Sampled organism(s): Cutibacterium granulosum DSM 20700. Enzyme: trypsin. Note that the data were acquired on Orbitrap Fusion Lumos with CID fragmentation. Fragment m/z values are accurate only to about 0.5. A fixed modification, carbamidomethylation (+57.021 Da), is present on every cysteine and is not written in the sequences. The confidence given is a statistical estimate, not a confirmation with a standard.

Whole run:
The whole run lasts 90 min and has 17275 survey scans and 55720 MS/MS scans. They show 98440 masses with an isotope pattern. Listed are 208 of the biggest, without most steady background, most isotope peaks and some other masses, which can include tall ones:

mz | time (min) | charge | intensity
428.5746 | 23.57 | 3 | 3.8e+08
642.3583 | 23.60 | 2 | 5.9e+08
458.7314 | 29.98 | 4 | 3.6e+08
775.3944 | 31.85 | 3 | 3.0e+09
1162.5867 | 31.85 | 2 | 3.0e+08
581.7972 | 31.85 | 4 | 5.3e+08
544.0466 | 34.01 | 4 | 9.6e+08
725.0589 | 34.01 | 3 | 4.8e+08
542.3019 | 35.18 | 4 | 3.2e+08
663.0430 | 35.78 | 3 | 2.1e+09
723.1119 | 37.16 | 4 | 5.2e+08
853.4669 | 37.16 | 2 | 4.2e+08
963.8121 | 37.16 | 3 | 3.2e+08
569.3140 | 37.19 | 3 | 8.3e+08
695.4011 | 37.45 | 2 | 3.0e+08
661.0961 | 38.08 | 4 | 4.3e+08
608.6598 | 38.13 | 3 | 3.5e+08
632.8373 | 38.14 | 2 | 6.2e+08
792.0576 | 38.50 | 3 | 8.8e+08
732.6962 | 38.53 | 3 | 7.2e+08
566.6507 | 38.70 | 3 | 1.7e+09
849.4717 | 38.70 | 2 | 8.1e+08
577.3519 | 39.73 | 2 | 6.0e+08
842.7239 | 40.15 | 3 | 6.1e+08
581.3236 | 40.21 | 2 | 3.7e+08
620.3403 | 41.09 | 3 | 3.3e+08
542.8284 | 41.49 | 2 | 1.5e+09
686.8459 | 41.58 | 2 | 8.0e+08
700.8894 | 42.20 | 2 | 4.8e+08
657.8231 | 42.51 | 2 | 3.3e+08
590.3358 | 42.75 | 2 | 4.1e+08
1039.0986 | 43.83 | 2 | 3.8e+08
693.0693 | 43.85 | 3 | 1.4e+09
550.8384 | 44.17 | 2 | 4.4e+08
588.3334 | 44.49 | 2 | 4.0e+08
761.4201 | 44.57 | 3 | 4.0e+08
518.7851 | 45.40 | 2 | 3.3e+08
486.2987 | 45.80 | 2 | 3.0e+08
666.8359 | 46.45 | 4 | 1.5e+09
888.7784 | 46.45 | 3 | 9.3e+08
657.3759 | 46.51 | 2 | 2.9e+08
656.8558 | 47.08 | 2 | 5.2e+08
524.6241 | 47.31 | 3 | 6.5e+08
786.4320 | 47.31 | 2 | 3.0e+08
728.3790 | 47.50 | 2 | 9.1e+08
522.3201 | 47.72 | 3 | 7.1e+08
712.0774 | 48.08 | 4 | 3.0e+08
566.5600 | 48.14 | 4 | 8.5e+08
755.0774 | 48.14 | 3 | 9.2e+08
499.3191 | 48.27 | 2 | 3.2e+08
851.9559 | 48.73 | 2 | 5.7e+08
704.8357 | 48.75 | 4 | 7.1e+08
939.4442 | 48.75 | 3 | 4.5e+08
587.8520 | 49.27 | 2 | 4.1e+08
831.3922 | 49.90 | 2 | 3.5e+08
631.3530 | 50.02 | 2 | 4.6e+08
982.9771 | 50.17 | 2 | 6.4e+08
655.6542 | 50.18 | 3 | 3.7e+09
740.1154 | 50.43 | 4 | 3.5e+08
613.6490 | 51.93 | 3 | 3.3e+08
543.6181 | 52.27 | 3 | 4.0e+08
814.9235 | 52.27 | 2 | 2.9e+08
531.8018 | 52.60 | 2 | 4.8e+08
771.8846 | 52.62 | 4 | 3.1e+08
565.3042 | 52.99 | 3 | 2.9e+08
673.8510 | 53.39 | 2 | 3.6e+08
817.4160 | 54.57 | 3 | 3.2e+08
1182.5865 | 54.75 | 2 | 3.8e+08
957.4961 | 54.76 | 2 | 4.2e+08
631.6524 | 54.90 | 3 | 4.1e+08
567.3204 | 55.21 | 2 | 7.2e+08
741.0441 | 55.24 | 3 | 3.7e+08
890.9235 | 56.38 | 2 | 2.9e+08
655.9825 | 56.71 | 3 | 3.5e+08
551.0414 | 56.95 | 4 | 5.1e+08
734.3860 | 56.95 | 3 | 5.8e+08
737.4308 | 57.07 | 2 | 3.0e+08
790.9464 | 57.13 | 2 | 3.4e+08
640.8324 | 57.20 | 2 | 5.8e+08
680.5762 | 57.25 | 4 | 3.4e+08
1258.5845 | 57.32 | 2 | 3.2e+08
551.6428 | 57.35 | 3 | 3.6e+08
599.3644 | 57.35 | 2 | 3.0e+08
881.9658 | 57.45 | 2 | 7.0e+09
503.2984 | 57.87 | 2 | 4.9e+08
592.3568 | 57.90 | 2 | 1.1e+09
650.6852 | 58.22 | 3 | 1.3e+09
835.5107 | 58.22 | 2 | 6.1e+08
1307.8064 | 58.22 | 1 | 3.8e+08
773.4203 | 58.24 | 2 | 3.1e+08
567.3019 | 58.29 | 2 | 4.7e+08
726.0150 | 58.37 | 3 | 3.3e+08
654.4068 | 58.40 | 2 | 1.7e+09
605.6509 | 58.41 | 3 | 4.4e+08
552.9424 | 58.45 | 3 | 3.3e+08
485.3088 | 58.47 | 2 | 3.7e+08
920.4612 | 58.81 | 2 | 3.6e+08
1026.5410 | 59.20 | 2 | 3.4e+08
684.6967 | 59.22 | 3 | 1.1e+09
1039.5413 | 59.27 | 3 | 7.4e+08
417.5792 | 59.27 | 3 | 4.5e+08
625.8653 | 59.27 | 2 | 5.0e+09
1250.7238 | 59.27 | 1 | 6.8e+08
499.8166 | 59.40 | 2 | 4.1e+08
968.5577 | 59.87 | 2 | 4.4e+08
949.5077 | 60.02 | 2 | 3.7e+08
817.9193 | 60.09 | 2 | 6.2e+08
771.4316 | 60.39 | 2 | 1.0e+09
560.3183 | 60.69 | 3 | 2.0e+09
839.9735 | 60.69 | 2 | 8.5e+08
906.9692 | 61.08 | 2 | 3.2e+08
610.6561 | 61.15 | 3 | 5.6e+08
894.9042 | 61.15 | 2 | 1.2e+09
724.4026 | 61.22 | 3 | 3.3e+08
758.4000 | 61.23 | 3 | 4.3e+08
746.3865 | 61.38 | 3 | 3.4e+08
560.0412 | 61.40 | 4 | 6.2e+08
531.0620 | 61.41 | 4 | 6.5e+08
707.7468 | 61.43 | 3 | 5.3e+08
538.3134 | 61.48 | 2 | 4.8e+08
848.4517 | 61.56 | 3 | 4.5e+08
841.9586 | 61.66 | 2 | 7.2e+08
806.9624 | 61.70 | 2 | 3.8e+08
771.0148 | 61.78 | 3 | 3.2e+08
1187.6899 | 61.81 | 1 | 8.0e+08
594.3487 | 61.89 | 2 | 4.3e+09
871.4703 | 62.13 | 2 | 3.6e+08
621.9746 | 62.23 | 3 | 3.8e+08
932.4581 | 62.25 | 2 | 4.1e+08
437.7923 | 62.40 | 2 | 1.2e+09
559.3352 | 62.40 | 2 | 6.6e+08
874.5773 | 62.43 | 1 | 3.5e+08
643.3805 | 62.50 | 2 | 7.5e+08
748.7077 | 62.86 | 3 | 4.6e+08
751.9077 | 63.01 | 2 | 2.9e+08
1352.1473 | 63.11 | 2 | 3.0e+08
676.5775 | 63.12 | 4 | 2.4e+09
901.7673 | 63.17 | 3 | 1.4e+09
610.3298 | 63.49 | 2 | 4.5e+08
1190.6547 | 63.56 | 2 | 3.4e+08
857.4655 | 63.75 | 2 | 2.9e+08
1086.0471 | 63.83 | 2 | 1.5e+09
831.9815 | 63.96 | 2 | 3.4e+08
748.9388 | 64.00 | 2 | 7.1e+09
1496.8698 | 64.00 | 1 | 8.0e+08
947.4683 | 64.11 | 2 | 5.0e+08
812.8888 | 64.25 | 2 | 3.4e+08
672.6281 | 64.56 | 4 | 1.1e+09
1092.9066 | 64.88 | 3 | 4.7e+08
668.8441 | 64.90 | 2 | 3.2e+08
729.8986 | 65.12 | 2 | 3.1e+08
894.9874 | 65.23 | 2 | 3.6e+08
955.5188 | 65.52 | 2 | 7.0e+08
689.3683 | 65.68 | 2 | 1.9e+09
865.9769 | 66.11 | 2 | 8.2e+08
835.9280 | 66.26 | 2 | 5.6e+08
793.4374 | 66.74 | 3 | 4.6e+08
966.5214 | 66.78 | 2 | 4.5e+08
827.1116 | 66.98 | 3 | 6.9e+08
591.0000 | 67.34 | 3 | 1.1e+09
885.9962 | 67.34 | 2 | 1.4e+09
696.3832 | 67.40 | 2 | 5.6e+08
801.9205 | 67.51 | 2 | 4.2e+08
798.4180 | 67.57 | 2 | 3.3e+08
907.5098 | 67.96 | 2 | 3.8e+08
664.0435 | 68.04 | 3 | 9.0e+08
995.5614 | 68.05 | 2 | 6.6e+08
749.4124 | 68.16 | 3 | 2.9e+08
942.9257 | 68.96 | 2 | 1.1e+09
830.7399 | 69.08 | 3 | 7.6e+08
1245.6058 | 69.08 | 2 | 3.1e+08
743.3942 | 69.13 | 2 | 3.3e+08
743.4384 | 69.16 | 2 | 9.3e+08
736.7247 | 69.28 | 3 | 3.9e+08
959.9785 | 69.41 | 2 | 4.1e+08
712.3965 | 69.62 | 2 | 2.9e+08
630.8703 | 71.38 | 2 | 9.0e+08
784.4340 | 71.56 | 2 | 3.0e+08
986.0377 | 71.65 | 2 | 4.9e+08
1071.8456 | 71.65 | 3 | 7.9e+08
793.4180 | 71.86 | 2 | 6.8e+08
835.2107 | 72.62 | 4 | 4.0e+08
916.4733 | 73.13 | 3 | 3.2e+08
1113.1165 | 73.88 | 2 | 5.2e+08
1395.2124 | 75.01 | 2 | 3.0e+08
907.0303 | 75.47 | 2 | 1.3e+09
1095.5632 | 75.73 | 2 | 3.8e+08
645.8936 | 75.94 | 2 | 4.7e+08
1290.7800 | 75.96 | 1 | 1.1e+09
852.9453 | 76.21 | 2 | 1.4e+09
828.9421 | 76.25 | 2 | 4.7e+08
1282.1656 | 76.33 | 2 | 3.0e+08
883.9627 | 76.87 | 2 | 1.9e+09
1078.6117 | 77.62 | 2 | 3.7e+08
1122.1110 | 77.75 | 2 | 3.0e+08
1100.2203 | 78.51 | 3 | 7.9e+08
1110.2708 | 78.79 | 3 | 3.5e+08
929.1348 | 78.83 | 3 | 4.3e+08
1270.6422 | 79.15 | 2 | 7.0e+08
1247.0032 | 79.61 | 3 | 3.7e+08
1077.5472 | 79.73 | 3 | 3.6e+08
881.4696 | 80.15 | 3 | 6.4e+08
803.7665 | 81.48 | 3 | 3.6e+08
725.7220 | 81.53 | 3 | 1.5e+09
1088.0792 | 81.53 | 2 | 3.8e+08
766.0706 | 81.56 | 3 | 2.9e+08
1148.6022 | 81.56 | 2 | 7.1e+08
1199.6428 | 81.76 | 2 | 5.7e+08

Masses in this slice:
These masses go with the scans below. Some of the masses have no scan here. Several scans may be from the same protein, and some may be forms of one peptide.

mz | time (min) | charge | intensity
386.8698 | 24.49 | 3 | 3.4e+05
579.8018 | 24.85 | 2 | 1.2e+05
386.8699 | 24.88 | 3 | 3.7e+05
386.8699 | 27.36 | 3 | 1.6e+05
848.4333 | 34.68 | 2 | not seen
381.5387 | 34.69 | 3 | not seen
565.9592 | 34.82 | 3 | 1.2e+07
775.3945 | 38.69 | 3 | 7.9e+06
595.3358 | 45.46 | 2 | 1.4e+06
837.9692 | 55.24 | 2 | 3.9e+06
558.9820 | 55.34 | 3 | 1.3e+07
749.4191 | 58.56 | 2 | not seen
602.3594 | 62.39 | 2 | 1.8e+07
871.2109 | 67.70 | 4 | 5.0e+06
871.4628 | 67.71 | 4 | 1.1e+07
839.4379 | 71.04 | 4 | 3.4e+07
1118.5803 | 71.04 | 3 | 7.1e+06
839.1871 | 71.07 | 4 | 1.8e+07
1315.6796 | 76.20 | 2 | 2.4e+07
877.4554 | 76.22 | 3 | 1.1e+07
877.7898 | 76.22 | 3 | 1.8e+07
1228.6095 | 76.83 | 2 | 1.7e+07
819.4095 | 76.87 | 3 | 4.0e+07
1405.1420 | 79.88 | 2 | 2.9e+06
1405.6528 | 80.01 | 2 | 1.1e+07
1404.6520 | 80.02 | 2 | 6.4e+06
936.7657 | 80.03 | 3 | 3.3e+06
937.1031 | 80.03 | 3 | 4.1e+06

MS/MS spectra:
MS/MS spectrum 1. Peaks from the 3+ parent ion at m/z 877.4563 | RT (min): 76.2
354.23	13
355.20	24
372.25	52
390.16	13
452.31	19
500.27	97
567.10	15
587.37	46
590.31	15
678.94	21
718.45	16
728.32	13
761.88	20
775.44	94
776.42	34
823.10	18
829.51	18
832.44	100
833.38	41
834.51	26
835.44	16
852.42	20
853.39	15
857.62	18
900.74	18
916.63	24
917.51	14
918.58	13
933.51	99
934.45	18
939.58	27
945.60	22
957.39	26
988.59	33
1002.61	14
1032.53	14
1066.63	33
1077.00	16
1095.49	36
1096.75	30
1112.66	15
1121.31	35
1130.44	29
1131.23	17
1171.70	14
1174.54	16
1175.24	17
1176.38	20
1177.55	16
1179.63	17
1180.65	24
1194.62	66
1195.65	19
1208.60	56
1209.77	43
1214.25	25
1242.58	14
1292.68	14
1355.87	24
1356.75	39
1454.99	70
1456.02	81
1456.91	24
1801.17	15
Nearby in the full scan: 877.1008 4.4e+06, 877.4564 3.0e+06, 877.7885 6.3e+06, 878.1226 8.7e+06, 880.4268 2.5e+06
Marked peaks:
372.25,y3
500.27,y5
587.37,y6
718.45,y7
775.44,y8
832.44,y9
945.60,y10
1002.61,y11
1176.38,y13
1032.53,y22++
1174.54,y25++
452.31,b5
852.42,b9
939.58,b10
1095.49,b12
1208.60,b13
1355.87,b14
1454.99,b15
728.32,b15++
957.39,b21++
1130.44,b25++
1242.58,b27++
354.23,y3-H2O
355.20,y3-NH3
1121.31,b25-H2O++
1180.65,a13
776.42,y8 M+1
833.38,y9 M+1
1177.55,y13 M+1
1209.77,b13 M+1
Candidate peptides:
  LGIPADGDLSGVLFVSSGLGGMSGAQPK [very high, 99%]
Source protein: Urocanate hydratase (L860_00005, A0A9X5R1D3)

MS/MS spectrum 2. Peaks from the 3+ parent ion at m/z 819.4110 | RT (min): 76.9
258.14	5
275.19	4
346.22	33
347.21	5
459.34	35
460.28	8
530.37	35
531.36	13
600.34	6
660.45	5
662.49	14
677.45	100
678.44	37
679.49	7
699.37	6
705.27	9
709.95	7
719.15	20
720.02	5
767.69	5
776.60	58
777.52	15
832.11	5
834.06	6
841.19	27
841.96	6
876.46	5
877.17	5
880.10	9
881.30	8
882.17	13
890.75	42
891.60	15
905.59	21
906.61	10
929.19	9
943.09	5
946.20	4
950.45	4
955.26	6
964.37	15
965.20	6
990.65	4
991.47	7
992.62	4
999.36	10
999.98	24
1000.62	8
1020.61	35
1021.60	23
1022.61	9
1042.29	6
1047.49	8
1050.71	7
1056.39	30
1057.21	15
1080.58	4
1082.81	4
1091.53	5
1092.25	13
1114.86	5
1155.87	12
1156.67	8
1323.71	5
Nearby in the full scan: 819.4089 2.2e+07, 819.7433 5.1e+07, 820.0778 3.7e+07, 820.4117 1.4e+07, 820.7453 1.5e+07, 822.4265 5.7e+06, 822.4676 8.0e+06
Marked peaks:
275.19,y2
346.22,y3
459.34,y4
530.37,y5
677.45,y6
905.59,y8
1020.61,y9
929.19,y17++
1050.71,y19++
1114.86,y20++
600.34,b5
699.37,b6
1323.71,b12
662.49,b12++
719.15,b13++
841.19,b15++
890.75,b16++
964.37,b17++
999.36,b18++
1056.39,b19++
1091.53,b20++
1155.87,b21++
258.14,y2-NH3
660.45,y6-NH3
876.46,b8-NH3
709.95,b13-H2O++
832.11,b15-H2O++
990.65,b18-H2O++
776.60,y7 or b14++
1047.49,b19-H2O++ or b19-NH3++
460.28,y4 M+1
531.36,y5 M+1
678.44,y6 M+1
906.61,y8 M+1
1021.60,y9 M+1
Candidate peptides:
  LDQGWVGHVSEDLDEVFALAQK [very high, 99%]
Source protein: Urocanate hydratase (L860_00005, A0A9X5R1D3)

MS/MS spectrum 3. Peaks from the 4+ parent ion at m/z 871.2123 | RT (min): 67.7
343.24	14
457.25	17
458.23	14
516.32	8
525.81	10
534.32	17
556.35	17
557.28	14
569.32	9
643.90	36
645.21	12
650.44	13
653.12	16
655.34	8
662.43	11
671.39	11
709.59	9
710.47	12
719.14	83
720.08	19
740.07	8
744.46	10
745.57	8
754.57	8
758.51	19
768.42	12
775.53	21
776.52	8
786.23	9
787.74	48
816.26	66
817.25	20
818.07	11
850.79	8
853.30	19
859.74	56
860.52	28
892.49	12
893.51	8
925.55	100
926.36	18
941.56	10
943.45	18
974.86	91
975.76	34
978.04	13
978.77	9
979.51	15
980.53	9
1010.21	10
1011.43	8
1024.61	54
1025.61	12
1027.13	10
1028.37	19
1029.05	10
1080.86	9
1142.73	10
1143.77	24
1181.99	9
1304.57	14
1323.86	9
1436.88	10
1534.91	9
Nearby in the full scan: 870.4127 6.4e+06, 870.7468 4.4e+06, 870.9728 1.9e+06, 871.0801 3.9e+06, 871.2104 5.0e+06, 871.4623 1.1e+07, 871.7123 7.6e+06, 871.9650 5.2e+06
Marked peaks:
343.24,y3
569.32,y5
1436.88,y13
787.74,y14++
816.26,y15++
859.74,y16++
974.86,y18++
1080.86,y20++
754.57,y21+++
1181.99,y22++
534.32,b4
662.43,b5
775.53,b6
1534.91,b13
892.49,y8-NH3
516.32,b4-H2O
758.51,b6-NH3
1304.57,b11-H2O
776.52,b6 M+1
893.51,y8-NH3 M+1
Candidate peptides:
  KYLEQLTEDTTLVVMSGHPLGLFPSRPEAPR [high, 90%]
Source protein: Urocanate hydratase (L860_00005, A0A9X5R1D3)

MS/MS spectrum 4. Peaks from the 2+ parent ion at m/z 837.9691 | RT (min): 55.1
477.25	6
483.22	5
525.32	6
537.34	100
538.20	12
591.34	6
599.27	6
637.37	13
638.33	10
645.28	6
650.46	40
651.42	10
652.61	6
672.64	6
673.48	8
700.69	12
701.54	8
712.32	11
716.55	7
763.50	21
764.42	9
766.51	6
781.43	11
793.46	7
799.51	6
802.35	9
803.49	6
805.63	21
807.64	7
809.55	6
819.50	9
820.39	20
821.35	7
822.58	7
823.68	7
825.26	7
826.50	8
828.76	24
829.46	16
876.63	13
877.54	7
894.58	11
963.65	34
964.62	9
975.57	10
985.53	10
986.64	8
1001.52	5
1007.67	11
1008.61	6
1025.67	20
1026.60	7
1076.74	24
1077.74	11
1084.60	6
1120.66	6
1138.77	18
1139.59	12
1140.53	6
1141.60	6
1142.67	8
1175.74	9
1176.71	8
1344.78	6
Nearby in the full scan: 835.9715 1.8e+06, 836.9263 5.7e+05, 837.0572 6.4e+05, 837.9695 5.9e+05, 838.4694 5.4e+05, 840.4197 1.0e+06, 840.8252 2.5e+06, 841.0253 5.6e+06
Marked peaks:
537.34,y4
650.46,y5
763.50,y6
876.63,y7
963.65,y8
1076.74,y9
1175.74,y10
599.27,b7
712.32,b8
799.51,b9
1025.67,b11
1138.77,b12
483.22,b6-NH3
781.43,b9-H2O
894.58,b10-H2O
1007.67,b11-H2O
1120.66,b12-H2O
538.20,y4 M+1
651.42,y5 M+1
764.42,y6 M+1
877.54,y7 M+1
964.62,y8 M+1
1026.60,b11 M+1
1077.74,y9 M+1
1139.59,b12 M+1
1176.71,y10 M+1
Candidate peptides:
  AGQDGAVISLILPHQR [very high, 99%]
Source protein: DEAD/DEAH box helicase (H641_06088, U1FB76)

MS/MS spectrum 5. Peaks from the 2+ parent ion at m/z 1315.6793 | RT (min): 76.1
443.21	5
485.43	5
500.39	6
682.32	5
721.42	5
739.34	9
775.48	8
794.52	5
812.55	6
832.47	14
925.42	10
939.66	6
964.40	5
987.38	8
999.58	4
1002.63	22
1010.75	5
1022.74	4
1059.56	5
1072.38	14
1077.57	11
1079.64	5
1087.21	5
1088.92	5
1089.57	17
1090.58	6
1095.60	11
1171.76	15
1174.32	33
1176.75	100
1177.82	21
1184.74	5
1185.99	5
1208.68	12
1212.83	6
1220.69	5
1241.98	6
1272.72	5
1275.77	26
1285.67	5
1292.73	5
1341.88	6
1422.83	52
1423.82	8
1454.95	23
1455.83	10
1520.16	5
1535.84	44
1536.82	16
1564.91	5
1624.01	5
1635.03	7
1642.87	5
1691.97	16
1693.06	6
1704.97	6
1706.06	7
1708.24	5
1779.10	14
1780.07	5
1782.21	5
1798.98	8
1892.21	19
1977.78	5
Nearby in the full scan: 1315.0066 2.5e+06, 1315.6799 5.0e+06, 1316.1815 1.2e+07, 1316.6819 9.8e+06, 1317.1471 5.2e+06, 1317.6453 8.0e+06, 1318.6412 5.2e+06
Same neutral mass as scan 1, at another charge and at about the same time. The peaks in common include scan 1's b13, b15, y5, y8, y9, y11, y13 and y25++.
Marked peaks:
443.21,y4
500.39,y5
775.48,y8
832.47,y9
1002.63,y11
1089.57,y12
1176.75,y13
1275.77,y14
1422.83,y15
1535.84,y16
1635.03,y17
1691.97,y18
1779.10,y19
1892.21,y20
1174.32,y25++
739.34,b8
939.66,b10
1095.60,b12
1208.68,b13
1454.95,b15
1798.98,b19
721.42,b8-H2O
1077.57,b12-H2O
1090.58,y12 M+1
1177.82,y13 M+1
1423.82,y15 M+1
1455.83,b15 M+1
1536.82,y16 M+1
1693.06,y18 M+1
1780.07,y19 M+1
Candidate peptides:
  LGIPADGDLSGVLFVSSGLGGMSGAQPK [very high, 99%]
Source protein: Urocanate hydratase (L860_00005, A0A9X5R1D3)

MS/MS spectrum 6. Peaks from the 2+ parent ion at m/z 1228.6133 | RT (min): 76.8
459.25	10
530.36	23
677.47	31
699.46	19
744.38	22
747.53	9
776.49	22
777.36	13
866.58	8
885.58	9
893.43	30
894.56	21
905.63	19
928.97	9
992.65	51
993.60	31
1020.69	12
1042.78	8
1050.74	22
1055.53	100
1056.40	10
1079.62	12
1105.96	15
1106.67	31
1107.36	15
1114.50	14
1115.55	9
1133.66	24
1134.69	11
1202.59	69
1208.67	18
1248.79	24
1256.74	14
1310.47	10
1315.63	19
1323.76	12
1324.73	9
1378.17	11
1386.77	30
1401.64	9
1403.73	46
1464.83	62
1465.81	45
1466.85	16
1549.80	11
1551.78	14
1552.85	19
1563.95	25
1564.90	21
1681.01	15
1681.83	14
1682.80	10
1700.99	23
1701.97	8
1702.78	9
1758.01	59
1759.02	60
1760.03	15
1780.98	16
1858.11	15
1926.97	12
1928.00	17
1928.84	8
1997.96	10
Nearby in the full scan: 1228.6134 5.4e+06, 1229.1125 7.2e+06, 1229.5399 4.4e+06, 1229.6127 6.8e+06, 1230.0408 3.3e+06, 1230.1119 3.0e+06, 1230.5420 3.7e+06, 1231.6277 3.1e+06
The same neutral mass as scan 2, in a different charge state and at about the same time. Recurring here: scan 2's b6, b12, y5, y6, y8, y9 and y19++.
Marked peaks:
530.36,y5
677.47,y6
776.49,y7
905.63,y8
1020.69,y9
1133.66,y10
1248.79,y11
1464.83,y13
1563.95,y14
1700.99,y15
1758.01,y16
1050.74,y19++
699.46,b6
893.43,b8
992.65,b9
1079.62,b10
1208.67,b11
1323.76,b12
1551.78,b14
1681.01,b15
1926.97,b17
1997.96,b18
777.36,y7 M+1
894.56,b8 M+1
993.60,b9 M+1
1134.69,y10 M+1
1324.73,b12 M+1
1465.81,y13 M+1
1564.90,y14 M+1
1681.83,b15 M+1
1701.97,y15 M+1
1759.02,y16 M+1
1928.00,b17 M+1
Candidate peptides:
  LDQGWVGHVSEDLDEVFALAQK [very high, 99%]
Source protein: Urocanate hydratase (L860_00005, A0A9X5R1D3)

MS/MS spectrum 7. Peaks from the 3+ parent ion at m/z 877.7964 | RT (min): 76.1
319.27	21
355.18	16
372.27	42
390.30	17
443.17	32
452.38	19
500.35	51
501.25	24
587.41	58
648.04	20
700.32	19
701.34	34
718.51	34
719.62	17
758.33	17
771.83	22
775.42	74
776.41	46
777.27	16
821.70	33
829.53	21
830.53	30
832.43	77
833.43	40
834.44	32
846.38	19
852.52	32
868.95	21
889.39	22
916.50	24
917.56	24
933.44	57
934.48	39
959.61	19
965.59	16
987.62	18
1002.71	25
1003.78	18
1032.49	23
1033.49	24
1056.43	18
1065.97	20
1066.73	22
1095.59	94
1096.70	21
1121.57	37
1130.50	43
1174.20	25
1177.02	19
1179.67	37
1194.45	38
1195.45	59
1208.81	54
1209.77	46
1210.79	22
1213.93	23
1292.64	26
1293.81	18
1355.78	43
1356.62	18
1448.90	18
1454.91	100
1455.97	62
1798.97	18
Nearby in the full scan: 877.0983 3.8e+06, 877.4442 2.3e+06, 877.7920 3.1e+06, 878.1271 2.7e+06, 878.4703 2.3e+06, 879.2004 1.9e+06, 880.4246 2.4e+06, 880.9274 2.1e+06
Marked peaks:
372.27,y3
443.17,y4
500.35,y5
587.41,y6
718.51,y7
775.42,y8
832.43,y9
1002.71,y11
846.38,y18++
1032.49,y22++
1174.20,y25++
452.38,b5
852.52,b9
1095.59,b12
1208.81,b13
1355.78,b14
1454.91,b15
771.83,b16++
1798.97,b19
1065.97,b23++
1130.50,b25++
1194.45,b26++
355.18,y3-NH3
700.32,y7-H2O
701.34,y7-NH3
758.33,y8-NH3
719.62,y7 M+1
776.41,y8 M+1
833.43,y9 M+1
1003.78,y11 M+1
1096.70,b12 M+1
1209.77,b13 M+1
1356.62,b14 M+1
1455.97,b15 M+1
Candidate peptides:
  LGIPADGDLSGVLFVSSGLGGMSGAQPK isolated at M+1 [very high, 99%]
Source protein: Urocanate hydratase (L860_00005, A0A9X5R1D3)

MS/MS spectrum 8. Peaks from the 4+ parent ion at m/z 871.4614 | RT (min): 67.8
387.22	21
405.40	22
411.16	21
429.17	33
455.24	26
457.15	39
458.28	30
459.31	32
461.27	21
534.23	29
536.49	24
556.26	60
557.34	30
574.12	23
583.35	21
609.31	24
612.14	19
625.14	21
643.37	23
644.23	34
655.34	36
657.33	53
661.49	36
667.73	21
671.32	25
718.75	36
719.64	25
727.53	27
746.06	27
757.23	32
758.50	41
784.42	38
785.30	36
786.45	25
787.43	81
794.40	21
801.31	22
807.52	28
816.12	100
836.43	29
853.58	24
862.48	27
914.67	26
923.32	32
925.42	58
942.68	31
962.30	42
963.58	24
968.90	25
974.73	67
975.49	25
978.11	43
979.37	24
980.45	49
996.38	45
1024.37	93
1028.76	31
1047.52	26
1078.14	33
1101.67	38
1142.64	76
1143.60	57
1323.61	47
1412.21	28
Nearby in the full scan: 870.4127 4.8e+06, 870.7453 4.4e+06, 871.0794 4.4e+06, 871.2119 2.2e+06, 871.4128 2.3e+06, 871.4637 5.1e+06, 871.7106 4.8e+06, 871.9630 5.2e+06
Marked peaks:
816.12,y15++
925.42,y17++
974.73,y18++
1024.37,y19++
405.40,b3
534.23,b4
1047.52,b28+++
794.40,y7-H2O
387.22,b3-H2O
455.24,y4-NH3 or y8++
Candidate peptides:
  KYLEQLTEDTTLVVMSGHPLGLFPSRPEAPR isolated at M+1 [high, 85%]
Source protein: Urocanate hydratase (L860_00005, A0A9X5R1D3)

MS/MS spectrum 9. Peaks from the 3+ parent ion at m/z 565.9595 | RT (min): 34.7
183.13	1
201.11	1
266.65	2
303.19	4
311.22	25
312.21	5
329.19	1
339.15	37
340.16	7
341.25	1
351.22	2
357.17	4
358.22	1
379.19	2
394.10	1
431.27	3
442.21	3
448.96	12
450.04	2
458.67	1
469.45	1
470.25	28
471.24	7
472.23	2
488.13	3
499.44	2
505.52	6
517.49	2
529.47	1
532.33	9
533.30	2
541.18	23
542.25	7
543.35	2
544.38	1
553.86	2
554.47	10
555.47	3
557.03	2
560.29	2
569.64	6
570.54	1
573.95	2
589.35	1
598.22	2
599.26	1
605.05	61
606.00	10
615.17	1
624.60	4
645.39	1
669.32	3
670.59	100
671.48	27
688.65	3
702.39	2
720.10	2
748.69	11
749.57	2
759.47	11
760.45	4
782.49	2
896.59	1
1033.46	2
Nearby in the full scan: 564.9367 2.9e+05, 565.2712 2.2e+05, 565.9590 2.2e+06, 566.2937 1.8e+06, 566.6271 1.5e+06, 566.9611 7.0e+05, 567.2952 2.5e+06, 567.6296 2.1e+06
Marked peaks:
303.19,y3
431.27,y4
532.33,y5
702.39,y7
759.47,y8
448.96,y9++
505.52,y10++
605.05,y13++
670.59,y14++
748.69,y16++
357.17,b4
488.13,b5
339.15,b4-H2O
470.25,b5-H2O
669.32,b8-H2O
573.95,b13-H2O++
541.18,b6-H2O or y11++
358.22,b4 M+1
471.24,b5-H2O M+1
533.30,y5 M+1
760.45,y8 M+1
Candidate peptides:
  EAGVMAGALHGGLTQGAR [very high, 99%]
Source protein: DEAD/DEAH box helicase (H641_06088, U1FB76)

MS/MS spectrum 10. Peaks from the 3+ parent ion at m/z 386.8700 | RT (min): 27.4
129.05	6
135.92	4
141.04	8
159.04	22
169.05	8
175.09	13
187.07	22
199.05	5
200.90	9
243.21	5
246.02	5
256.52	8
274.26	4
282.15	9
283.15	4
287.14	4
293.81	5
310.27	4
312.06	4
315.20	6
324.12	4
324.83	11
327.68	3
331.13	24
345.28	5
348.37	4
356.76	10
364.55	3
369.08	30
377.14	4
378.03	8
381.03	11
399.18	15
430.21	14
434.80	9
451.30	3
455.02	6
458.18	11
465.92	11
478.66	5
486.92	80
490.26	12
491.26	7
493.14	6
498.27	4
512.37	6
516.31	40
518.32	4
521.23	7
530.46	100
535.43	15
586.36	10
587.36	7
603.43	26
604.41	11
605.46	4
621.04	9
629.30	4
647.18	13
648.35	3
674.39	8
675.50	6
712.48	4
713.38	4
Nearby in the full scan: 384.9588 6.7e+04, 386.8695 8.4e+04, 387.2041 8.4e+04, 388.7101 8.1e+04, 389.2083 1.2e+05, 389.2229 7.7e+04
Marked peaks:
175.09,y1
399.18,y3
512.37,y4
712.48,y6
356.76,y6++
430.21,y7++
486.92,y8++
530.46,y9++
187.07,b2
518.32,b5
647.18,b6
169.05,b2-H2O
282.15,b3-H2O
159.04,a2
648.35,b6 M+1
Candidate peptides:
  VSLM(ox)AEISHR [very high, 99%]
Source protein: DEAD/DEAH box helicase (H641_06088, U1FB76)

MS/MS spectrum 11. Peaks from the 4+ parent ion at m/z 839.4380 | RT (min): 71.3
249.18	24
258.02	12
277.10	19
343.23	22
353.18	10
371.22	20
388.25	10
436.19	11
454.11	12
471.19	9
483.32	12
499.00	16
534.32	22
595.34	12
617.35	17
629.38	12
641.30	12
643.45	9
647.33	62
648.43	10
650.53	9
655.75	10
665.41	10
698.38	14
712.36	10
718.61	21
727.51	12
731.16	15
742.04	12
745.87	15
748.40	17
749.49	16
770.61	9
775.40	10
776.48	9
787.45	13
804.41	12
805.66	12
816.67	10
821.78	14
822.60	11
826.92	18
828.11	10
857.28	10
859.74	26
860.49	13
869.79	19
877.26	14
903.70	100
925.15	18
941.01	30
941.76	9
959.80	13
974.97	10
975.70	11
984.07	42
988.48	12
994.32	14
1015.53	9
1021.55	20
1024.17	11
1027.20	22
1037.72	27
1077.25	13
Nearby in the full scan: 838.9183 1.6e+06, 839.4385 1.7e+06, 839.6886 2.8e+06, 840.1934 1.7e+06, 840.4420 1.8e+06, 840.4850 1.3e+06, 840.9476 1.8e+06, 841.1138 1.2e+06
Marked peaks:
343.23,y3
859.74,y16++
925.15,y17++
1024.17,y19++
941.01,y26+++
277.10,b2
534.32,b4
647.33,b5
748.40,b6
629.38,b5-H2O
249.18,a2
648.43,b5 M+1
Candidate peptides:
  YLEQLTEDTTLVVMSGHPLGLFPSRPEAPR isolated at M+1 [high, 90%]
Source protein: Urocanate hydratase (L860_00005, A0A9X5R1D3)

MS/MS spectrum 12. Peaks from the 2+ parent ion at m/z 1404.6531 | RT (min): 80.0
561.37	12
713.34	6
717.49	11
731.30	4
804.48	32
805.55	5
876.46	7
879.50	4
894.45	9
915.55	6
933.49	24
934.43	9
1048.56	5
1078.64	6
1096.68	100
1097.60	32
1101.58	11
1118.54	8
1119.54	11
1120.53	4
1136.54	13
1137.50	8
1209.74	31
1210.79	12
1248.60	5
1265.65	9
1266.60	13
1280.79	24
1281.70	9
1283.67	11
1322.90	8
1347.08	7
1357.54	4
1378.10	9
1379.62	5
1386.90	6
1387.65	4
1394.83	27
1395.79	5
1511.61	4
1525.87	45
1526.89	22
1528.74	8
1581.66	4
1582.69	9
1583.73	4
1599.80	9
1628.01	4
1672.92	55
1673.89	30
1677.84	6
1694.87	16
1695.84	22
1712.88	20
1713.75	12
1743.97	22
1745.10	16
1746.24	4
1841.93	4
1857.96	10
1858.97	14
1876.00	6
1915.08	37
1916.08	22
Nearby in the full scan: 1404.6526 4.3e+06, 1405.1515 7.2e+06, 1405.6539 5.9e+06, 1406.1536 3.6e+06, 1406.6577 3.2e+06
Marked peaks:
561.37,y5
717.49,y7
804.48,y8
1096.68,y10
1209.74,y11
1280.79,y12
1394.83,y13
1525.87,y14
1672.92,y15
1743.97,y16
1857.96,y17
1915.08,y18
731.30,b6
894.45,b7
1136.54,b10
1283.67,b11
1528.74,b13
1599.80,b14
1712.88,b15
1876.00,b16
915.55,y9-H2O
1078.64,y10-H2O
713.34,b6-H2O
876.46,b7-H2O
933.49,b8-H2O
1048.56,b9-NH3
1118.54,b10-H2O
1119.54,b10-NH3
1265.65,b11-H2O
1266.60,b11-NH3
1511.61,b13-NH3
1581.66,b14-H2O
1582.69,b14-NH3
1694.87,b15-H2O
1695.84,b15-NH3
1858.97,b16-NH3
805.55,y8 M+1
934.43,b8-H2O M+1
1097.60,y10 M+1
1120.53,b10-NH3 M+1
1137.50,b10 M+1
1210.79,y11 M+1
1281.70,y12 M+1
1526.89,y14 M+1
1583.73,b14-NH3 M+1
1673.89,y15 M+1
1713.75,b15 M+1
1745.10,y16 M+1
1916.08,y18 M+1
Candidate peptides:
  GTYFFDYGNAFMNAIYESGVTEIAK [very high, 99%]
Source protein: Urocanate hydratase (L860_00005, A0A9X5R1D3)

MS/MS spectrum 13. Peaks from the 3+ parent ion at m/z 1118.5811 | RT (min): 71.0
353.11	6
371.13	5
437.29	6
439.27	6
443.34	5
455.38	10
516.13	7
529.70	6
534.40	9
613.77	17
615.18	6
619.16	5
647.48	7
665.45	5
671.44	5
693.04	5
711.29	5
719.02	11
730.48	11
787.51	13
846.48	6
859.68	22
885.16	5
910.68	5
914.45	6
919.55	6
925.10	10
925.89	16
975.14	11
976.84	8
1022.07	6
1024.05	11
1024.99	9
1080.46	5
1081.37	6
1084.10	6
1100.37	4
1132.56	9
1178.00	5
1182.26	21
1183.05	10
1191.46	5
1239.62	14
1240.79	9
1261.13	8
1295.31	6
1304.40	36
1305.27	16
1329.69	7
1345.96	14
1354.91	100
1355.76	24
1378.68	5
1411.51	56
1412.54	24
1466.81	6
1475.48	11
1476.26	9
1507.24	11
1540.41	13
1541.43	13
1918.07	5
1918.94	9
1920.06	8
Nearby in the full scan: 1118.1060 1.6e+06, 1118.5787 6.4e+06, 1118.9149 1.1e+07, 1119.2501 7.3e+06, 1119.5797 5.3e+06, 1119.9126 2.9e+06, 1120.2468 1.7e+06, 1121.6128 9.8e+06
Against scan 3, the neutral mass is about 128.10 Da lighter. Shared peaks include that scan's y14++, y16++ and y20++. Shifted by that mass: that scan's b5 to 534.40 (b4 here), b6 to 647.48 (b5 here).
Marked peaks:
613.77,y11++
719.02,y13++
787.51,y14++
859.68,y16++
925.10,y17++
1024.05,y19++
1080.46,y20++
1239.62,y23++
534.40,b4
647.48,b5
1918.07,b17
516.13,b4-H2O
730.48,b6-H2O
1084.10,b20-H2O++
1378.68,a12
455.38,y8++ or y4-NH3
Candidate peptides:
  YLEQLTEDTTLVVMSGHPLGLFPSRPEAPR [high, 90%]
Source protein: Urocanate hydratase (L860_00005, A0A9X5R1D3)

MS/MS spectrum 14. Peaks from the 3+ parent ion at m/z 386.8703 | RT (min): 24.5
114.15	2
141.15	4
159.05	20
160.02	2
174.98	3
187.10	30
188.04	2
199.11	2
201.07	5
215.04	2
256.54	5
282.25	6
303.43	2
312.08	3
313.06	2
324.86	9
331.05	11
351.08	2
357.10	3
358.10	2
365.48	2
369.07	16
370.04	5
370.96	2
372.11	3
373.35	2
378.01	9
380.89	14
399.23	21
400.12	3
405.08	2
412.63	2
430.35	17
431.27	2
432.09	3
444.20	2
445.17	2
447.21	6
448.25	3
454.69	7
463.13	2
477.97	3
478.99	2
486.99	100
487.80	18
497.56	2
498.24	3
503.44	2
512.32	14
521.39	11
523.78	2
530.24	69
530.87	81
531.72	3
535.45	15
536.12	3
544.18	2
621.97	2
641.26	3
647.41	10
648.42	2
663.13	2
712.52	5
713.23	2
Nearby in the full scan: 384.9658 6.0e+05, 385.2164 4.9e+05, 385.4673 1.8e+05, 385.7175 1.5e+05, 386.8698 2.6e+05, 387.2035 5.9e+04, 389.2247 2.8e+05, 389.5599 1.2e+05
The same precursor as scan 10, but 3 min earlier. The peaks in common include scan 10's b2, b6, y3, y4, y6, y7++, y8++ and y9++.
Marked peaks:
399.23,y3
512.32,y4
641.26,y5
712.52,y6
430.35,y7++
486.99,y8++
530.24,y9++
187.10,b2
447.21,b4
647.41,b6
521.39,y9-H2O++
159.05,a2
400.12,y3 M+1
648.42,b6 M+1
Candidate peptides:
  VSLM(ox)AEISHR [very high, 99%]
Source protein: DEAD/DEAH box helicase (H641_06088, U1FB76)

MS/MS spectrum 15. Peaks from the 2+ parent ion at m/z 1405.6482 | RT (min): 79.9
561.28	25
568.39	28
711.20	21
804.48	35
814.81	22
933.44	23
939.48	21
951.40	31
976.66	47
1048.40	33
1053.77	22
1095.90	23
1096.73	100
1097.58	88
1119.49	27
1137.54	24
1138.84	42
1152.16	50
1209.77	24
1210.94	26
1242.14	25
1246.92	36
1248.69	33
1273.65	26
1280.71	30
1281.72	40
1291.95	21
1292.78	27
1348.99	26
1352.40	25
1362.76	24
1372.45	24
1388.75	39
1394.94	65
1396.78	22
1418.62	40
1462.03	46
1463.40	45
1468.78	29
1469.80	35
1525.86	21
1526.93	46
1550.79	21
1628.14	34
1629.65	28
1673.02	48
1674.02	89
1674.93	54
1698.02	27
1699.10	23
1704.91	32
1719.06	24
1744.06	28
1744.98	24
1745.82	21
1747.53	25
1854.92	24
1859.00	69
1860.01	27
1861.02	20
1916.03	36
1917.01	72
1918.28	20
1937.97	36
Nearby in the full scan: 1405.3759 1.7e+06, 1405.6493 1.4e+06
Marked peaks:
561.28,y5
804.48,y8
1096.73,y10
1209.77,y11
1280.71,y12
1394.94,y13
1525.86,y14
1673.02,y15
1744.06,y16
1859.00,y17
1916.03,y18
951.40,b8
1137.54,b10
1048.40,b9-H2O
1119.49,b10-H2O
933.44,b8-H2O or y9
1097.58,y10 M+1
1744.98,y16 M+1
1860.01,y17 M+1
Candidate peptides:
  GTYFFDYGN(deam)AFMNAIYESGVTEIAK isolated at M+1 [moderate, 80%]
  GTYFFDYGNAFMN(deam)AIYESGVTEIAK isolated at M+1 [very low, 5%]
Source protein: Urocanate hydratase (L860_00005, A0A9X5R1D3)

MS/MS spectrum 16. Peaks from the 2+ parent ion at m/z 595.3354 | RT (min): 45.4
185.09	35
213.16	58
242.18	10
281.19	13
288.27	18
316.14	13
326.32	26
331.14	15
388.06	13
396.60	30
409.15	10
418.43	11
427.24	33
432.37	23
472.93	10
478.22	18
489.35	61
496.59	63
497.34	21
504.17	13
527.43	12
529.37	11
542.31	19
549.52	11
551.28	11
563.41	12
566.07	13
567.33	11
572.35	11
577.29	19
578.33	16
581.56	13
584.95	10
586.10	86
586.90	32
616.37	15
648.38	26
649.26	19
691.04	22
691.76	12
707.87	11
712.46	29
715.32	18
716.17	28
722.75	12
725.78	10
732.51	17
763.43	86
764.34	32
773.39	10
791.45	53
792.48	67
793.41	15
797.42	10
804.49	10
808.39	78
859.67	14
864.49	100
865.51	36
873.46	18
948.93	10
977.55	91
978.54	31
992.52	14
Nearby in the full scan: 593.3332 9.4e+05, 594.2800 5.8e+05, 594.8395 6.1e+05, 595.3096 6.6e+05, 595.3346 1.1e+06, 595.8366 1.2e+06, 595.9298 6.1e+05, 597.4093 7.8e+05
Marked peaks:
331.14,y3
478.22,y4
648.38,y6
763.43,y7
864.49,y8
977.55,y9
489.35,y9++
213.16,b2
326.32,b3
427.24,b4
542.31,b5
712.46,b7
185.09,a2
586.10,precursor-H2O++
764.34,y7 M+1
865.51,y8 M+1
978.54,y9 M+1
Candidate peptides:
  VIITN(deam)GLM(ox)VGR [very high, 99%]
Source protein: Urocanate hydratase (L860_00005, A0A9X5R1D3)

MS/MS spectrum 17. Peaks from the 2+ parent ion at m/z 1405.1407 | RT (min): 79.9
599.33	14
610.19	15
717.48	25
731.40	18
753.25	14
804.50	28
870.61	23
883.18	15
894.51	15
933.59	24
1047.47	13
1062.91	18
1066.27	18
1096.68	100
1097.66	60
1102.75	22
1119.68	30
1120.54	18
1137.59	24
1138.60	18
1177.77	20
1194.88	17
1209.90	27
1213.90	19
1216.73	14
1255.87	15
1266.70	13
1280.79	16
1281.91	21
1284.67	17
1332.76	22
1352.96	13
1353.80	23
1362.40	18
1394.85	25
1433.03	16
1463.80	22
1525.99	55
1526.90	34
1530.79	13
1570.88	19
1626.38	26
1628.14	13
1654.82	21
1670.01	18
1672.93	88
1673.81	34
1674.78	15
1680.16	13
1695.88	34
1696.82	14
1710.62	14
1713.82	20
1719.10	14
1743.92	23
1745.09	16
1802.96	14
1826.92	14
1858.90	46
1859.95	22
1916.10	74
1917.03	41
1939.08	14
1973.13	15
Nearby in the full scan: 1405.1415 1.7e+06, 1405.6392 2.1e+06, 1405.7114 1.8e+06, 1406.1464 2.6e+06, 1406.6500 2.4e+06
Compared with scan 12, this peptide measures about 0.98 Da heavier. The peaks in common include scan 12's y7, y8, y10, y12, y13, y14, y15 and y16.
Marked peaks:
717.48,y7
804.50,y8
933.59,y9
1096.68,y10
1280.79,y12
1394.85,y13
1525.99,y14
1672.93,y15
1743.92,y16
1858.90,y17
1916.10,y18
731.40,b6
894.51,b7
1137.59,b10
1284.67,b11
1713.82,b15
1119.68,b10-H2O
1266.70,b11-H2O
1695.88,b15-H2O
1097.66,y10 M+1
1138.60,b10 M+1
1526.90,y14 M+1
1673.81,y15 M+1
1745.09,y16 M+1
1859.95,y17 M+1
1917.03,y18 M+1
Candidate peptides:
  GTYFFDYGN(deam)AFMNAIYESGVTEIAK [high, 95%]
Source protein: Urocanate hydratase (L860_00005, A0A9X5R1D3)

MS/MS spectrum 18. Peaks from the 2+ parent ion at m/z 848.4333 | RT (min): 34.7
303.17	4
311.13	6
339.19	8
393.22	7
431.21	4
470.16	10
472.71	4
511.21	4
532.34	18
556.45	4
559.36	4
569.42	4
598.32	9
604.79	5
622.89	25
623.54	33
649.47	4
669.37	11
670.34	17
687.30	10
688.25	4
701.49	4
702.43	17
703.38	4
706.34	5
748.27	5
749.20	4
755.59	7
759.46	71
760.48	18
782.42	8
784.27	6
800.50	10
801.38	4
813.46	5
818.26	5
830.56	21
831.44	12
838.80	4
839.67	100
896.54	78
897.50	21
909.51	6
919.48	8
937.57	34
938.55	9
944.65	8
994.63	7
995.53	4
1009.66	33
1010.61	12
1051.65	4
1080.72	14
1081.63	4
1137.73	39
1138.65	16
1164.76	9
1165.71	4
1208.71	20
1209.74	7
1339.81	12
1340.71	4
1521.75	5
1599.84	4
The same neutral mass as scan 9, in a different charge state and at about the same time. Recurring here: scan 9's y3, y4, y5, y7 and y8.
Marked peaks:
303.17,y3
431.21,y4
532.34,y5
702.43,y7
759.46,y8
896.54,y9
1009.66,y10
1080.72,y11
1137.73,y12
569.42,y12++
1208.71,y13
1339.81,y14
559.36,b6
687.30,b8
800.50,b9
937.57,b10
994.63,b11
1051.65,b12
1164.76,b13
1521.75,b17
339.19,b4-H2O
470.16,b5-H2O
598.32,b7-H2O
669.37,b8-H2O
782.42,b9-H2O
919.48,b10-H2O
909.51,a10
670.34,y14++ or b8-NH3
839.67,precursor-H2O++
688.25,b8 M+1
703.38,y7 M+1
760.48,y8 M+1
801.38,b9 M+1
897.50,y9 M+1
938.55,b10 M+1
995.53,b11 M+1
1010.61,y10 M+1
1081.63,y11 M+1
1138.65,y12 M+1
1165.71,b13 M+1
1209.74,y13 M+1
1340.71,y14 M+1
Candidate peptides:
  EAGVMAGALHGGLTQGAR [very high, 99%]
Source protein: DEAD/DEAH box helicase (H641_06088, U1FB76)

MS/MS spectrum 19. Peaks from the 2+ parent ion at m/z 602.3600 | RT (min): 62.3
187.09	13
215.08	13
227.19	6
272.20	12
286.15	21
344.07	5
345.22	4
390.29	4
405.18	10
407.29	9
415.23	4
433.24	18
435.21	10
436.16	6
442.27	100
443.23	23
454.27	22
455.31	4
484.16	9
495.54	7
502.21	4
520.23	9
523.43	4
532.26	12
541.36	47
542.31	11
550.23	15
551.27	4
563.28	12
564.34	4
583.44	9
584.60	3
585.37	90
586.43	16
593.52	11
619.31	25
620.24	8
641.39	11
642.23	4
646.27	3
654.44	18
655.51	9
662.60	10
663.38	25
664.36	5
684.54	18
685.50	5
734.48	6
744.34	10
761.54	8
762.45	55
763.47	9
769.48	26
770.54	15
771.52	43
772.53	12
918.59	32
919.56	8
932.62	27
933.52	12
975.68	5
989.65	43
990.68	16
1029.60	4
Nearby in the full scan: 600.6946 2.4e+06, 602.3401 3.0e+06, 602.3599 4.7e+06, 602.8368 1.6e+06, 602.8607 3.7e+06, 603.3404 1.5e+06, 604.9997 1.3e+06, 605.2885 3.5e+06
Marked peaks:
585.37,y5
684.54,y6
771.52,y7
918.59,y8
989.65,y9
495.54,y9++
215.08,b2
286.15,b3
433.24,b4
520.23,b5
619.31,b6
1029.60,b10
415.23,b4-H2O
502.21,b5-H2O
187.09,a2
405.18,a4
593.52,precursor-H2O++
586.43,y5 M+1
620.24,b6 M+1
685.50,y6 M+1
772.53,y7 M+1
919.56,y8 M+1
990.68,y9 M+1
Candidate peptides:
  TLAFSVPVLTR [very high, 99%]
Source protein: DEAD/DEAH box helicase (H641_06088, U1FB76)

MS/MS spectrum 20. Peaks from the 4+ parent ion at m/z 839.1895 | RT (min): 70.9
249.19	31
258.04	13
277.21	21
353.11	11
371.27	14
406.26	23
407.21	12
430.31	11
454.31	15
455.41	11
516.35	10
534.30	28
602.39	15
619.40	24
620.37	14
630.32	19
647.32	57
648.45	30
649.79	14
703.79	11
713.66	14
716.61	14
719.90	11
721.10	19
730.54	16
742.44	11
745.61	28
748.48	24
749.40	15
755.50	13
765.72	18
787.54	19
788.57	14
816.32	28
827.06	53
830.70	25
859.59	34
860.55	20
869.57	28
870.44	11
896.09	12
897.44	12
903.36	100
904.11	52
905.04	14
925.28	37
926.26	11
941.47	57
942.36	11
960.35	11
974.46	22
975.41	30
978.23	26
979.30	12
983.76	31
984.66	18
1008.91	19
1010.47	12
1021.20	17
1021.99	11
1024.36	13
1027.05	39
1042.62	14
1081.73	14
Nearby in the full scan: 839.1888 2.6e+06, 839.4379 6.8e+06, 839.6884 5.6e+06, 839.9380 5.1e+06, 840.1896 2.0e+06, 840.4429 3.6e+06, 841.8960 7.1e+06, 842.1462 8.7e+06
The same neutral mass as scan 13, in a different charge state and at about the same time. Shared peaks include scan 13's b4, b5, y16++, y17++ and y19++.
Marked peaks:
816.32,y15++
859.59,y16++
925.28,y17++
1024.36,y19++
903.36,y25+++
983.76,y27+++
277.21,b2
406.26,b3
534.30,b4
647.32,b5
748.48,b6
454.31,y4-H2O
630.32,b5-NH3
249.19,a2
619.40,a5
974.46,b8-H2O or y18++
648.45,b5 M+1
749.40,b6 M+1
Candidate peptides:
  YLEQLTEDTTLVVMSGHPLGLFPSRPEAPR [very high, 99%]
Source protein: Urocanate hydratase (L860_00005, A0A9X5R1D3)

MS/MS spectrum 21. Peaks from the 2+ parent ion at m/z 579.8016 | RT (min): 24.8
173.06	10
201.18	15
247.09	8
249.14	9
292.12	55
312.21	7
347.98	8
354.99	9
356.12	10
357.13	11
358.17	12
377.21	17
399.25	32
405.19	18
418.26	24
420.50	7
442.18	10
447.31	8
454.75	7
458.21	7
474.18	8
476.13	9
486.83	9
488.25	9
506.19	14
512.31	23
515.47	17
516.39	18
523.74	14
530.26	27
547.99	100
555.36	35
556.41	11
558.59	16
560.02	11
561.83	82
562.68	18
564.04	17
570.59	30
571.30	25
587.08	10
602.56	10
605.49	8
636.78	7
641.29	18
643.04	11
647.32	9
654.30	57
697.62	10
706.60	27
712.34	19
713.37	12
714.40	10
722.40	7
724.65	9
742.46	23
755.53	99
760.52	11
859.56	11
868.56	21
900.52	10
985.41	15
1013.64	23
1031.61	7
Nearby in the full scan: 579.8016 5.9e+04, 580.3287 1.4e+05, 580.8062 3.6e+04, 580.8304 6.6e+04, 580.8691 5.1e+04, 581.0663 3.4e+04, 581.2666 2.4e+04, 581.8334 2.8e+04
Same neutral mass as scan 14, at another charge and at about the same time. The peaks in common include that scan's b4, b6, y3, y4, y5, y6, y8++ and y9++.
Marked peaks:
312.21,y2
399.25,y3
512.31,y4
641.29,y5
712.34,y6
859.56,y7
486.83,y8++
530.26,y9++
447.31,b4
647.32,b6
760.52,b7
742.46,b7-H2O
Candidate peptides:
  VSLM(ox)AEISHR [very high, 99%]
Source protein: DEAD/DEAH box helicase (H641_06088, U1FB76)

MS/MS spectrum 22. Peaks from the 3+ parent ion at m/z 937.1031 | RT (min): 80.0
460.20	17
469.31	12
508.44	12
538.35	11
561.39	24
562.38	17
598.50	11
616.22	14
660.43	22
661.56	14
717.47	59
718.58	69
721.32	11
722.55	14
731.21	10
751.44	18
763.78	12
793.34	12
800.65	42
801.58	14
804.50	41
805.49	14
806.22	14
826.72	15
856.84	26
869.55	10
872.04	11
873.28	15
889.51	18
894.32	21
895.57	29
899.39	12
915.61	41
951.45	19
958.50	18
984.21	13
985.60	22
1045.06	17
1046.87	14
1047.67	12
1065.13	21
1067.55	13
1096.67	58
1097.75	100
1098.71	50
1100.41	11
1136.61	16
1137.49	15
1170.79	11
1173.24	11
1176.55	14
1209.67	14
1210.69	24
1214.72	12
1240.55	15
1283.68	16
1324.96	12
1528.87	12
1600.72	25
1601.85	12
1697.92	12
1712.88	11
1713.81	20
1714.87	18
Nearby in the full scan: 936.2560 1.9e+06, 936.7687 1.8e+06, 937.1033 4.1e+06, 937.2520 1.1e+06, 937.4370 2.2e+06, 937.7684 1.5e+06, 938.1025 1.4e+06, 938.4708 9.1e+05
Marked peaks:
460.20,y4
561.39,y5
660.43,y6
717.47,y7
804.50,y8
1096.67,y10
1209.67,y11
1170.79,y21++
469.31,b4
616.22,b5
731.21,b6
894.32,b7
951.45,b8
1136.61,b10
1283.68,b11
800.65,b14++
1712.88,b15
856.84,b15++
805.49,y8 M+1
Candidate peptides:
  GTYFFDYGNAFMNAIYESGVTEIAK isolated at M+1 [low, 50%]
  GTYFFDYGNAFMN(deam)AIYESGVTEIAK [very low, 30%]
Either deamidation, or the instrument picked a heavier isotope.
Source protein: Urocanate hydratase (L860_00005, A0A9X5R1D3)

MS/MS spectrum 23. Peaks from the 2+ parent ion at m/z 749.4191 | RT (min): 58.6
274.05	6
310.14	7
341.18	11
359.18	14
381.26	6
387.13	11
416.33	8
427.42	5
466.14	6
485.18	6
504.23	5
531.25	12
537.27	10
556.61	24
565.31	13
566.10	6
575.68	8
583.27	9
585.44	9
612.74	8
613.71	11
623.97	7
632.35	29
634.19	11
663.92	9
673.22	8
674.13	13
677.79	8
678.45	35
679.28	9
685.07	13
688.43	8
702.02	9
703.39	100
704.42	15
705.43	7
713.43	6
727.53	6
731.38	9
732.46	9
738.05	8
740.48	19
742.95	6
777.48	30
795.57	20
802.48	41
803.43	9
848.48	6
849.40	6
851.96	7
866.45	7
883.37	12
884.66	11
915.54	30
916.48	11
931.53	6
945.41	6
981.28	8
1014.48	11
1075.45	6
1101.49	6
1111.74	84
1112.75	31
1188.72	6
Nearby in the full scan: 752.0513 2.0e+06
Marked peaks:
416.33,y4
531.25,y5
632.35,y6
703.39,y7
802.48,y8
915.54,y9
1014.48,y10
1111.74,y11
556.61,y11++
685.07,y14++
274.05,b3
387.13,b4
583.27,b6
795.57,b8
866.45,b9
466.14,b5-H2O
565.31,b6-H2O
678.45,b7-H2O
777.48,b8-H2O
848.48,b9-H2O
359.18,a4
740.48,precursor-H2O++
679.28,b7-H2O M+1
704.42,y7 M+1
803.43,y8 M+1
916.48,y9 M+1
1112.75,y11 M+1
Candidate peptides:
  EGSLPVLVATDVAAR [very high, 99%]
Source protein: DEAD/DEAH box helicase (H641_06088, U1FB76)

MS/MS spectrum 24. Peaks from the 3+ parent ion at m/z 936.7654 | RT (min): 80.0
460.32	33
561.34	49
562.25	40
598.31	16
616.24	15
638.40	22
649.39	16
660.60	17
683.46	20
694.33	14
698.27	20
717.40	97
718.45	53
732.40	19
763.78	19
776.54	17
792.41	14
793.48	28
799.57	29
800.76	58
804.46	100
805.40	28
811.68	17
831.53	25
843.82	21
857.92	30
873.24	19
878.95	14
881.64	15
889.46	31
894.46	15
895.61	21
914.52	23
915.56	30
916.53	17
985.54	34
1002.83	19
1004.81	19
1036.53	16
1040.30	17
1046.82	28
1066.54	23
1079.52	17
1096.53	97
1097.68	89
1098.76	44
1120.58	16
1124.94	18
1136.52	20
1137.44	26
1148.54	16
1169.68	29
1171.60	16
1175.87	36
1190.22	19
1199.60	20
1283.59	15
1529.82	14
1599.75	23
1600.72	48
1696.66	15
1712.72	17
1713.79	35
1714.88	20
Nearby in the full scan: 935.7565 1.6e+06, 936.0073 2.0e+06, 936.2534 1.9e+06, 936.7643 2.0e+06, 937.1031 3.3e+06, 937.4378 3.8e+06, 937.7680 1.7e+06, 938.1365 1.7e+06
The same neutral mass as scan 12, at another charge and at about the same time. The peaks in common include that scan's b10, b11, b14, b15, y5, y7, y8 and y10.
Marked peaks:
460.32,y4
561.34,y5
717.40,y7
804.46,y8
1096.53,y10
763.78,y14++
616.24,b5
894.46,b7
1136.52,b10
1283.59,b11
1599.75,b14
800.76,b14++
1712.72,b15
1002.83,b17++
1124.94,b20++
1079.52,y10-NH3
598.31,b5-H2O
718.45,y7 M+1
805.40,y8 M+1
Candidate peptides:
  GTYFFDYGNAFMNAIYESGVTEIAK [very high, 99%]
Source protein: Urocanate hydratase (L860_00005, A0A9X5R1D3)

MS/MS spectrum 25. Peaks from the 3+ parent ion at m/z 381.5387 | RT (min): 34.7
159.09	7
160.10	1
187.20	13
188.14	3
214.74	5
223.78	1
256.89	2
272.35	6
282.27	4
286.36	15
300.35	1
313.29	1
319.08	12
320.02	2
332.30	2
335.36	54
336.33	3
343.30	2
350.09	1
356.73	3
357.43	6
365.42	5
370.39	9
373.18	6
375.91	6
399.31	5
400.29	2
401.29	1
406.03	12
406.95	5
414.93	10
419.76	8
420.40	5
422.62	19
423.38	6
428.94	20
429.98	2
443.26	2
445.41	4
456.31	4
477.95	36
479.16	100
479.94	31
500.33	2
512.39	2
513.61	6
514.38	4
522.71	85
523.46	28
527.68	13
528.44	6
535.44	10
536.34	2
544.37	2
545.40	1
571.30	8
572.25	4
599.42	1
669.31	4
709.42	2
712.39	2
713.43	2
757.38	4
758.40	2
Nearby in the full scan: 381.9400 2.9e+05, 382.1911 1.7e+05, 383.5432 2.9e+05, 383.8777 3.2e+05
Compared with scan 10, this peptide measures about 15.99 Da lighter. Shared peaks include scan 10's b2, y3 and y6++. Moved by the same mass, divided by the ion's charge: scan 10's y7++ to 422.62, y8++ to 479.16, y9++ to 522.71.
Marked peaks:
399.31,y3
356.73,y6++
422.62,y7++
479.16,y8++
522.71,y9++
187.20,b2
159.09,a2
400.29,y3 M+1
Candidate peptides:
  VSLMAEISHR [very high, 99%]
Source protein: DEAD/DEAH box helicase (H641_06088, U1FB76)

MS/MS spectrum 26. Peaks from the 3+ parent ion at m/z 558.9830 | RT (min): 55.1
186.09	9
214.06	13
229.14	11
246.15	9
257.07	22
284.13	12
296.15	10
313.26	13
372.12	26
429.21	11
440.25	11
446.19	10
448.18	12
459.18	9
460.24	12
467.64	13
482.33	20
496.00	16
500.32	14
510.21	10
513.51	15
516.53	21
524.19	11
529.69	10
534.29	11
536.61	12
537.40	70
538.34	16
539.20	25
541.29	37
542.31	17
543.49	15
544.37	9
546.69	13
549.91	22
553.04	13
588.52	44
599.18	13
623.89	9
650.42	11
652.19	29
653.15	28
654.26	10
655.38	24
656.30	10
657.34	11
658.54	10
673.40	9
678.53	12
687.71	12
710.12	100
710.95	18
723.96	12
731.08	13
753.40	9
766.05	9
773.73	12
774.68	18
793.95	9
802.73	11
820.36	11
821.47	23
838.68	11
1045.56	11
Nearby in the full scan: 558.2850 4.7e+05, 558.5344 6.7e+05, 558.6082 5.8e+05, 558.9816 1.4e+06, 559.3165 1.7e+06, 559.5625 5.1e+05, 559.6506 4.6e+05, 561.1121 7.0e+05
The same neutral mass as scan 4, in a different charge state and at about the same time. Recurring here: that scan's b7, y4 and y5.
Marked peaks:
440.25,y3
537.40,y4
650.42,y5
482.33,y8++
539.20,y9++
588.52,y10++
623.89,y11++
710.12,y13++
802.73,y15++
257.07,b3
372.12,b4
429.21,b5
500.32,b6
599.18,b7
513.51,b11++
229.14,a3
538.34,y4 M+1
Candidate peptides:
  AGQDGAVISLILPHQR [very high, 99%]
Source protein: DEAD/DEAH box helicase (H641_06088, U1FB76)

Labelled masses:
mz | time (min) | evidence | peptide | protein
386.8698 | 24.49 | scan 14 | VSLM(ox)AEISHR | DEAD/DEAH box helicase (U1FB76)
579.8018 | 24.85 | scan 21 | VSLM(ox)AEISHR | DEAD/DEAH box helicase (U1FB76)
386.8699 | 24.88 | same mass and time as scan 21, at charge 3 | VSLM(ox)AEISHR | DEAD/DEAH box helicase (U1FB76)
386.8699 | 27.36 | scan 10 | VSLM(ox)AEISHR | DEAD/DEAH box helicase (U1FB76)
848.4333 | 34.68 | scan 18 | EAGVMAGALHGGLTQGAR | DEAD/DEAH box helicase (U1FB76)
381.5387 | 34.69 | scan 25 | VSLMAEISHR | DEAD/DEAH box helicase (U1FB76)
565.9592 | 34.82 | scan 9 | EAGVMAGALHGGLTQGAR | DEAD/DEAH box helicase (U1FB76)
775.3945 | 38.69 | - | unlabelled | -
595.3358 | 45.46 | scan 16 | VIITN(deam)GLM(ox)VGR | Urocanate hydratase (A0A9X5R1D3)
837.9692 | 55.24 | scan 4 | AGQDGAVISLILPHQR | DEAD/DEAH box helicase (U1FB76)
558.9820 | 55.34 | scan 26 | AGQDGAVISLILPHQR | DEAD/DEAH box helicase (U1FB76)
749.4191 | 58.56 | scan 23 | EGSLPVLVATDVAAR | DEAD/DEAH box helicase (U1FB76)
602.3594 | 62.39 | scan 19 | TLAFSVPVLTR | DEAD/DEAH box helicase (U1FB76)
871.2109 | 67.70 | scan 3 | KYLEQLTEDTTLVVMSGHPLGLFPSRPEAPR | Urocanate hydratase (A0A9X5R1D3)
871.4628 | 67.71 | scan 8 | KYLEQLTEDTTLVVMSGHPLGLFPSRPEAPR isolated at M+1 | Urocanate hydratase (A0A9X5R1D3)
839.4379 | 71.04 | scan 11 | YLEQLTEDTTLVVMSGHPLGLFPSRPEAPR isolated at M+1 | Urocanate hydratase (A0A9X5R1D3)
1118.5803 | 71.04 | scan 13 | YLEQLTEDTTLVVMSGHPLGLFPSRPEAPR | Urocanate hydratase (A0A9X5R1D3)
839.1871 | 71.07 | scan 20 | YLEQLTEDTTLVVMSGHPLGLFPSRPEAPR | Urocanate hydratase (A0A9X5R1D3)
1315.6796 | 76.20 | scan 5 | LGIPADGDLSGVLFVSSGLGGMSGAQPK | Urocanate hydratase (A0A9X5R1D3)
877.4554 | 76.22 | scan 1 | LGIPADGDLSGVLFVSSGLGGMSGAQPK | Urocanate hydratase (A0A9X5R1D3)
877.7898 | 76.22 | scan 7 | LGIPADGDLSGVLFVSSGLGGMSGAQPK isolated at M+1 | Urocanate hydratase (A0A9X5R1D3)
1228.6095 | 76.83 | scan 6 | LDQGWVGHVSEDLDEVFALAQK | Urocanate hydratase (A0A9X5R1D3)
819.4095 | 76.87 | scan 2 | LDQGWVGHVSEDLDEVFALAQK | Urocanate hydratase (A0A9X5R1D3)
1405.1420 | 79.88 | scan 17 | GTYFFDYGN(deam)AFMNAIYESGVTEIAK | Urocanate hydratase (A0A9X5R1D3)
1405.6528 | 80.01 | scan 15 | GTYFFDYGN(deam)AFMNAIYESGVTEIAK isolated at M+1 (uncertain) | Urocanate hydratase (A0A9X5R1D3)
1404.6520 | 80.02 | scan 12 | GTYFFDYGNAFMNAIYESGVTEIAK | Urocanate hydratase (A0A9X5R1D3)
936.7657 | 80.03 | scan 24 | GTYFFDYGNAFMNAIYESGVTEIAK | Urocanate hydratase (A0A9X5R1D3)
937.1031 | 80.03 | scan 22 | GTYFFDYGNAFMNAIYESGVTEIAK isolated at M+1 (uncertain) | Urocanate hydratase (A0A9X5R1D3)

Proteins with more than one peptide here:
- Scans 1, 2, 3, 5, 6, 7, 8, 11, 12, 13, 15, 16, 17, 20, 22 and 24: 6 peptides of Urocanate hydratase (L860_00005, A0A9X5R1D3). These scans cover residues 136-177, 227-254, 277-298 and 388-412 of its 428 residues.
- Scans 4, 9, 10, 14, 18, 19, 21, 23, 25 and 26: 5 peptides of DEAD/DEAH box helicase (H641_06088, U1FB76). These scans cover residues 217-227, 394-403, 426-443, 452-466 and 498-513 of its 624 residues.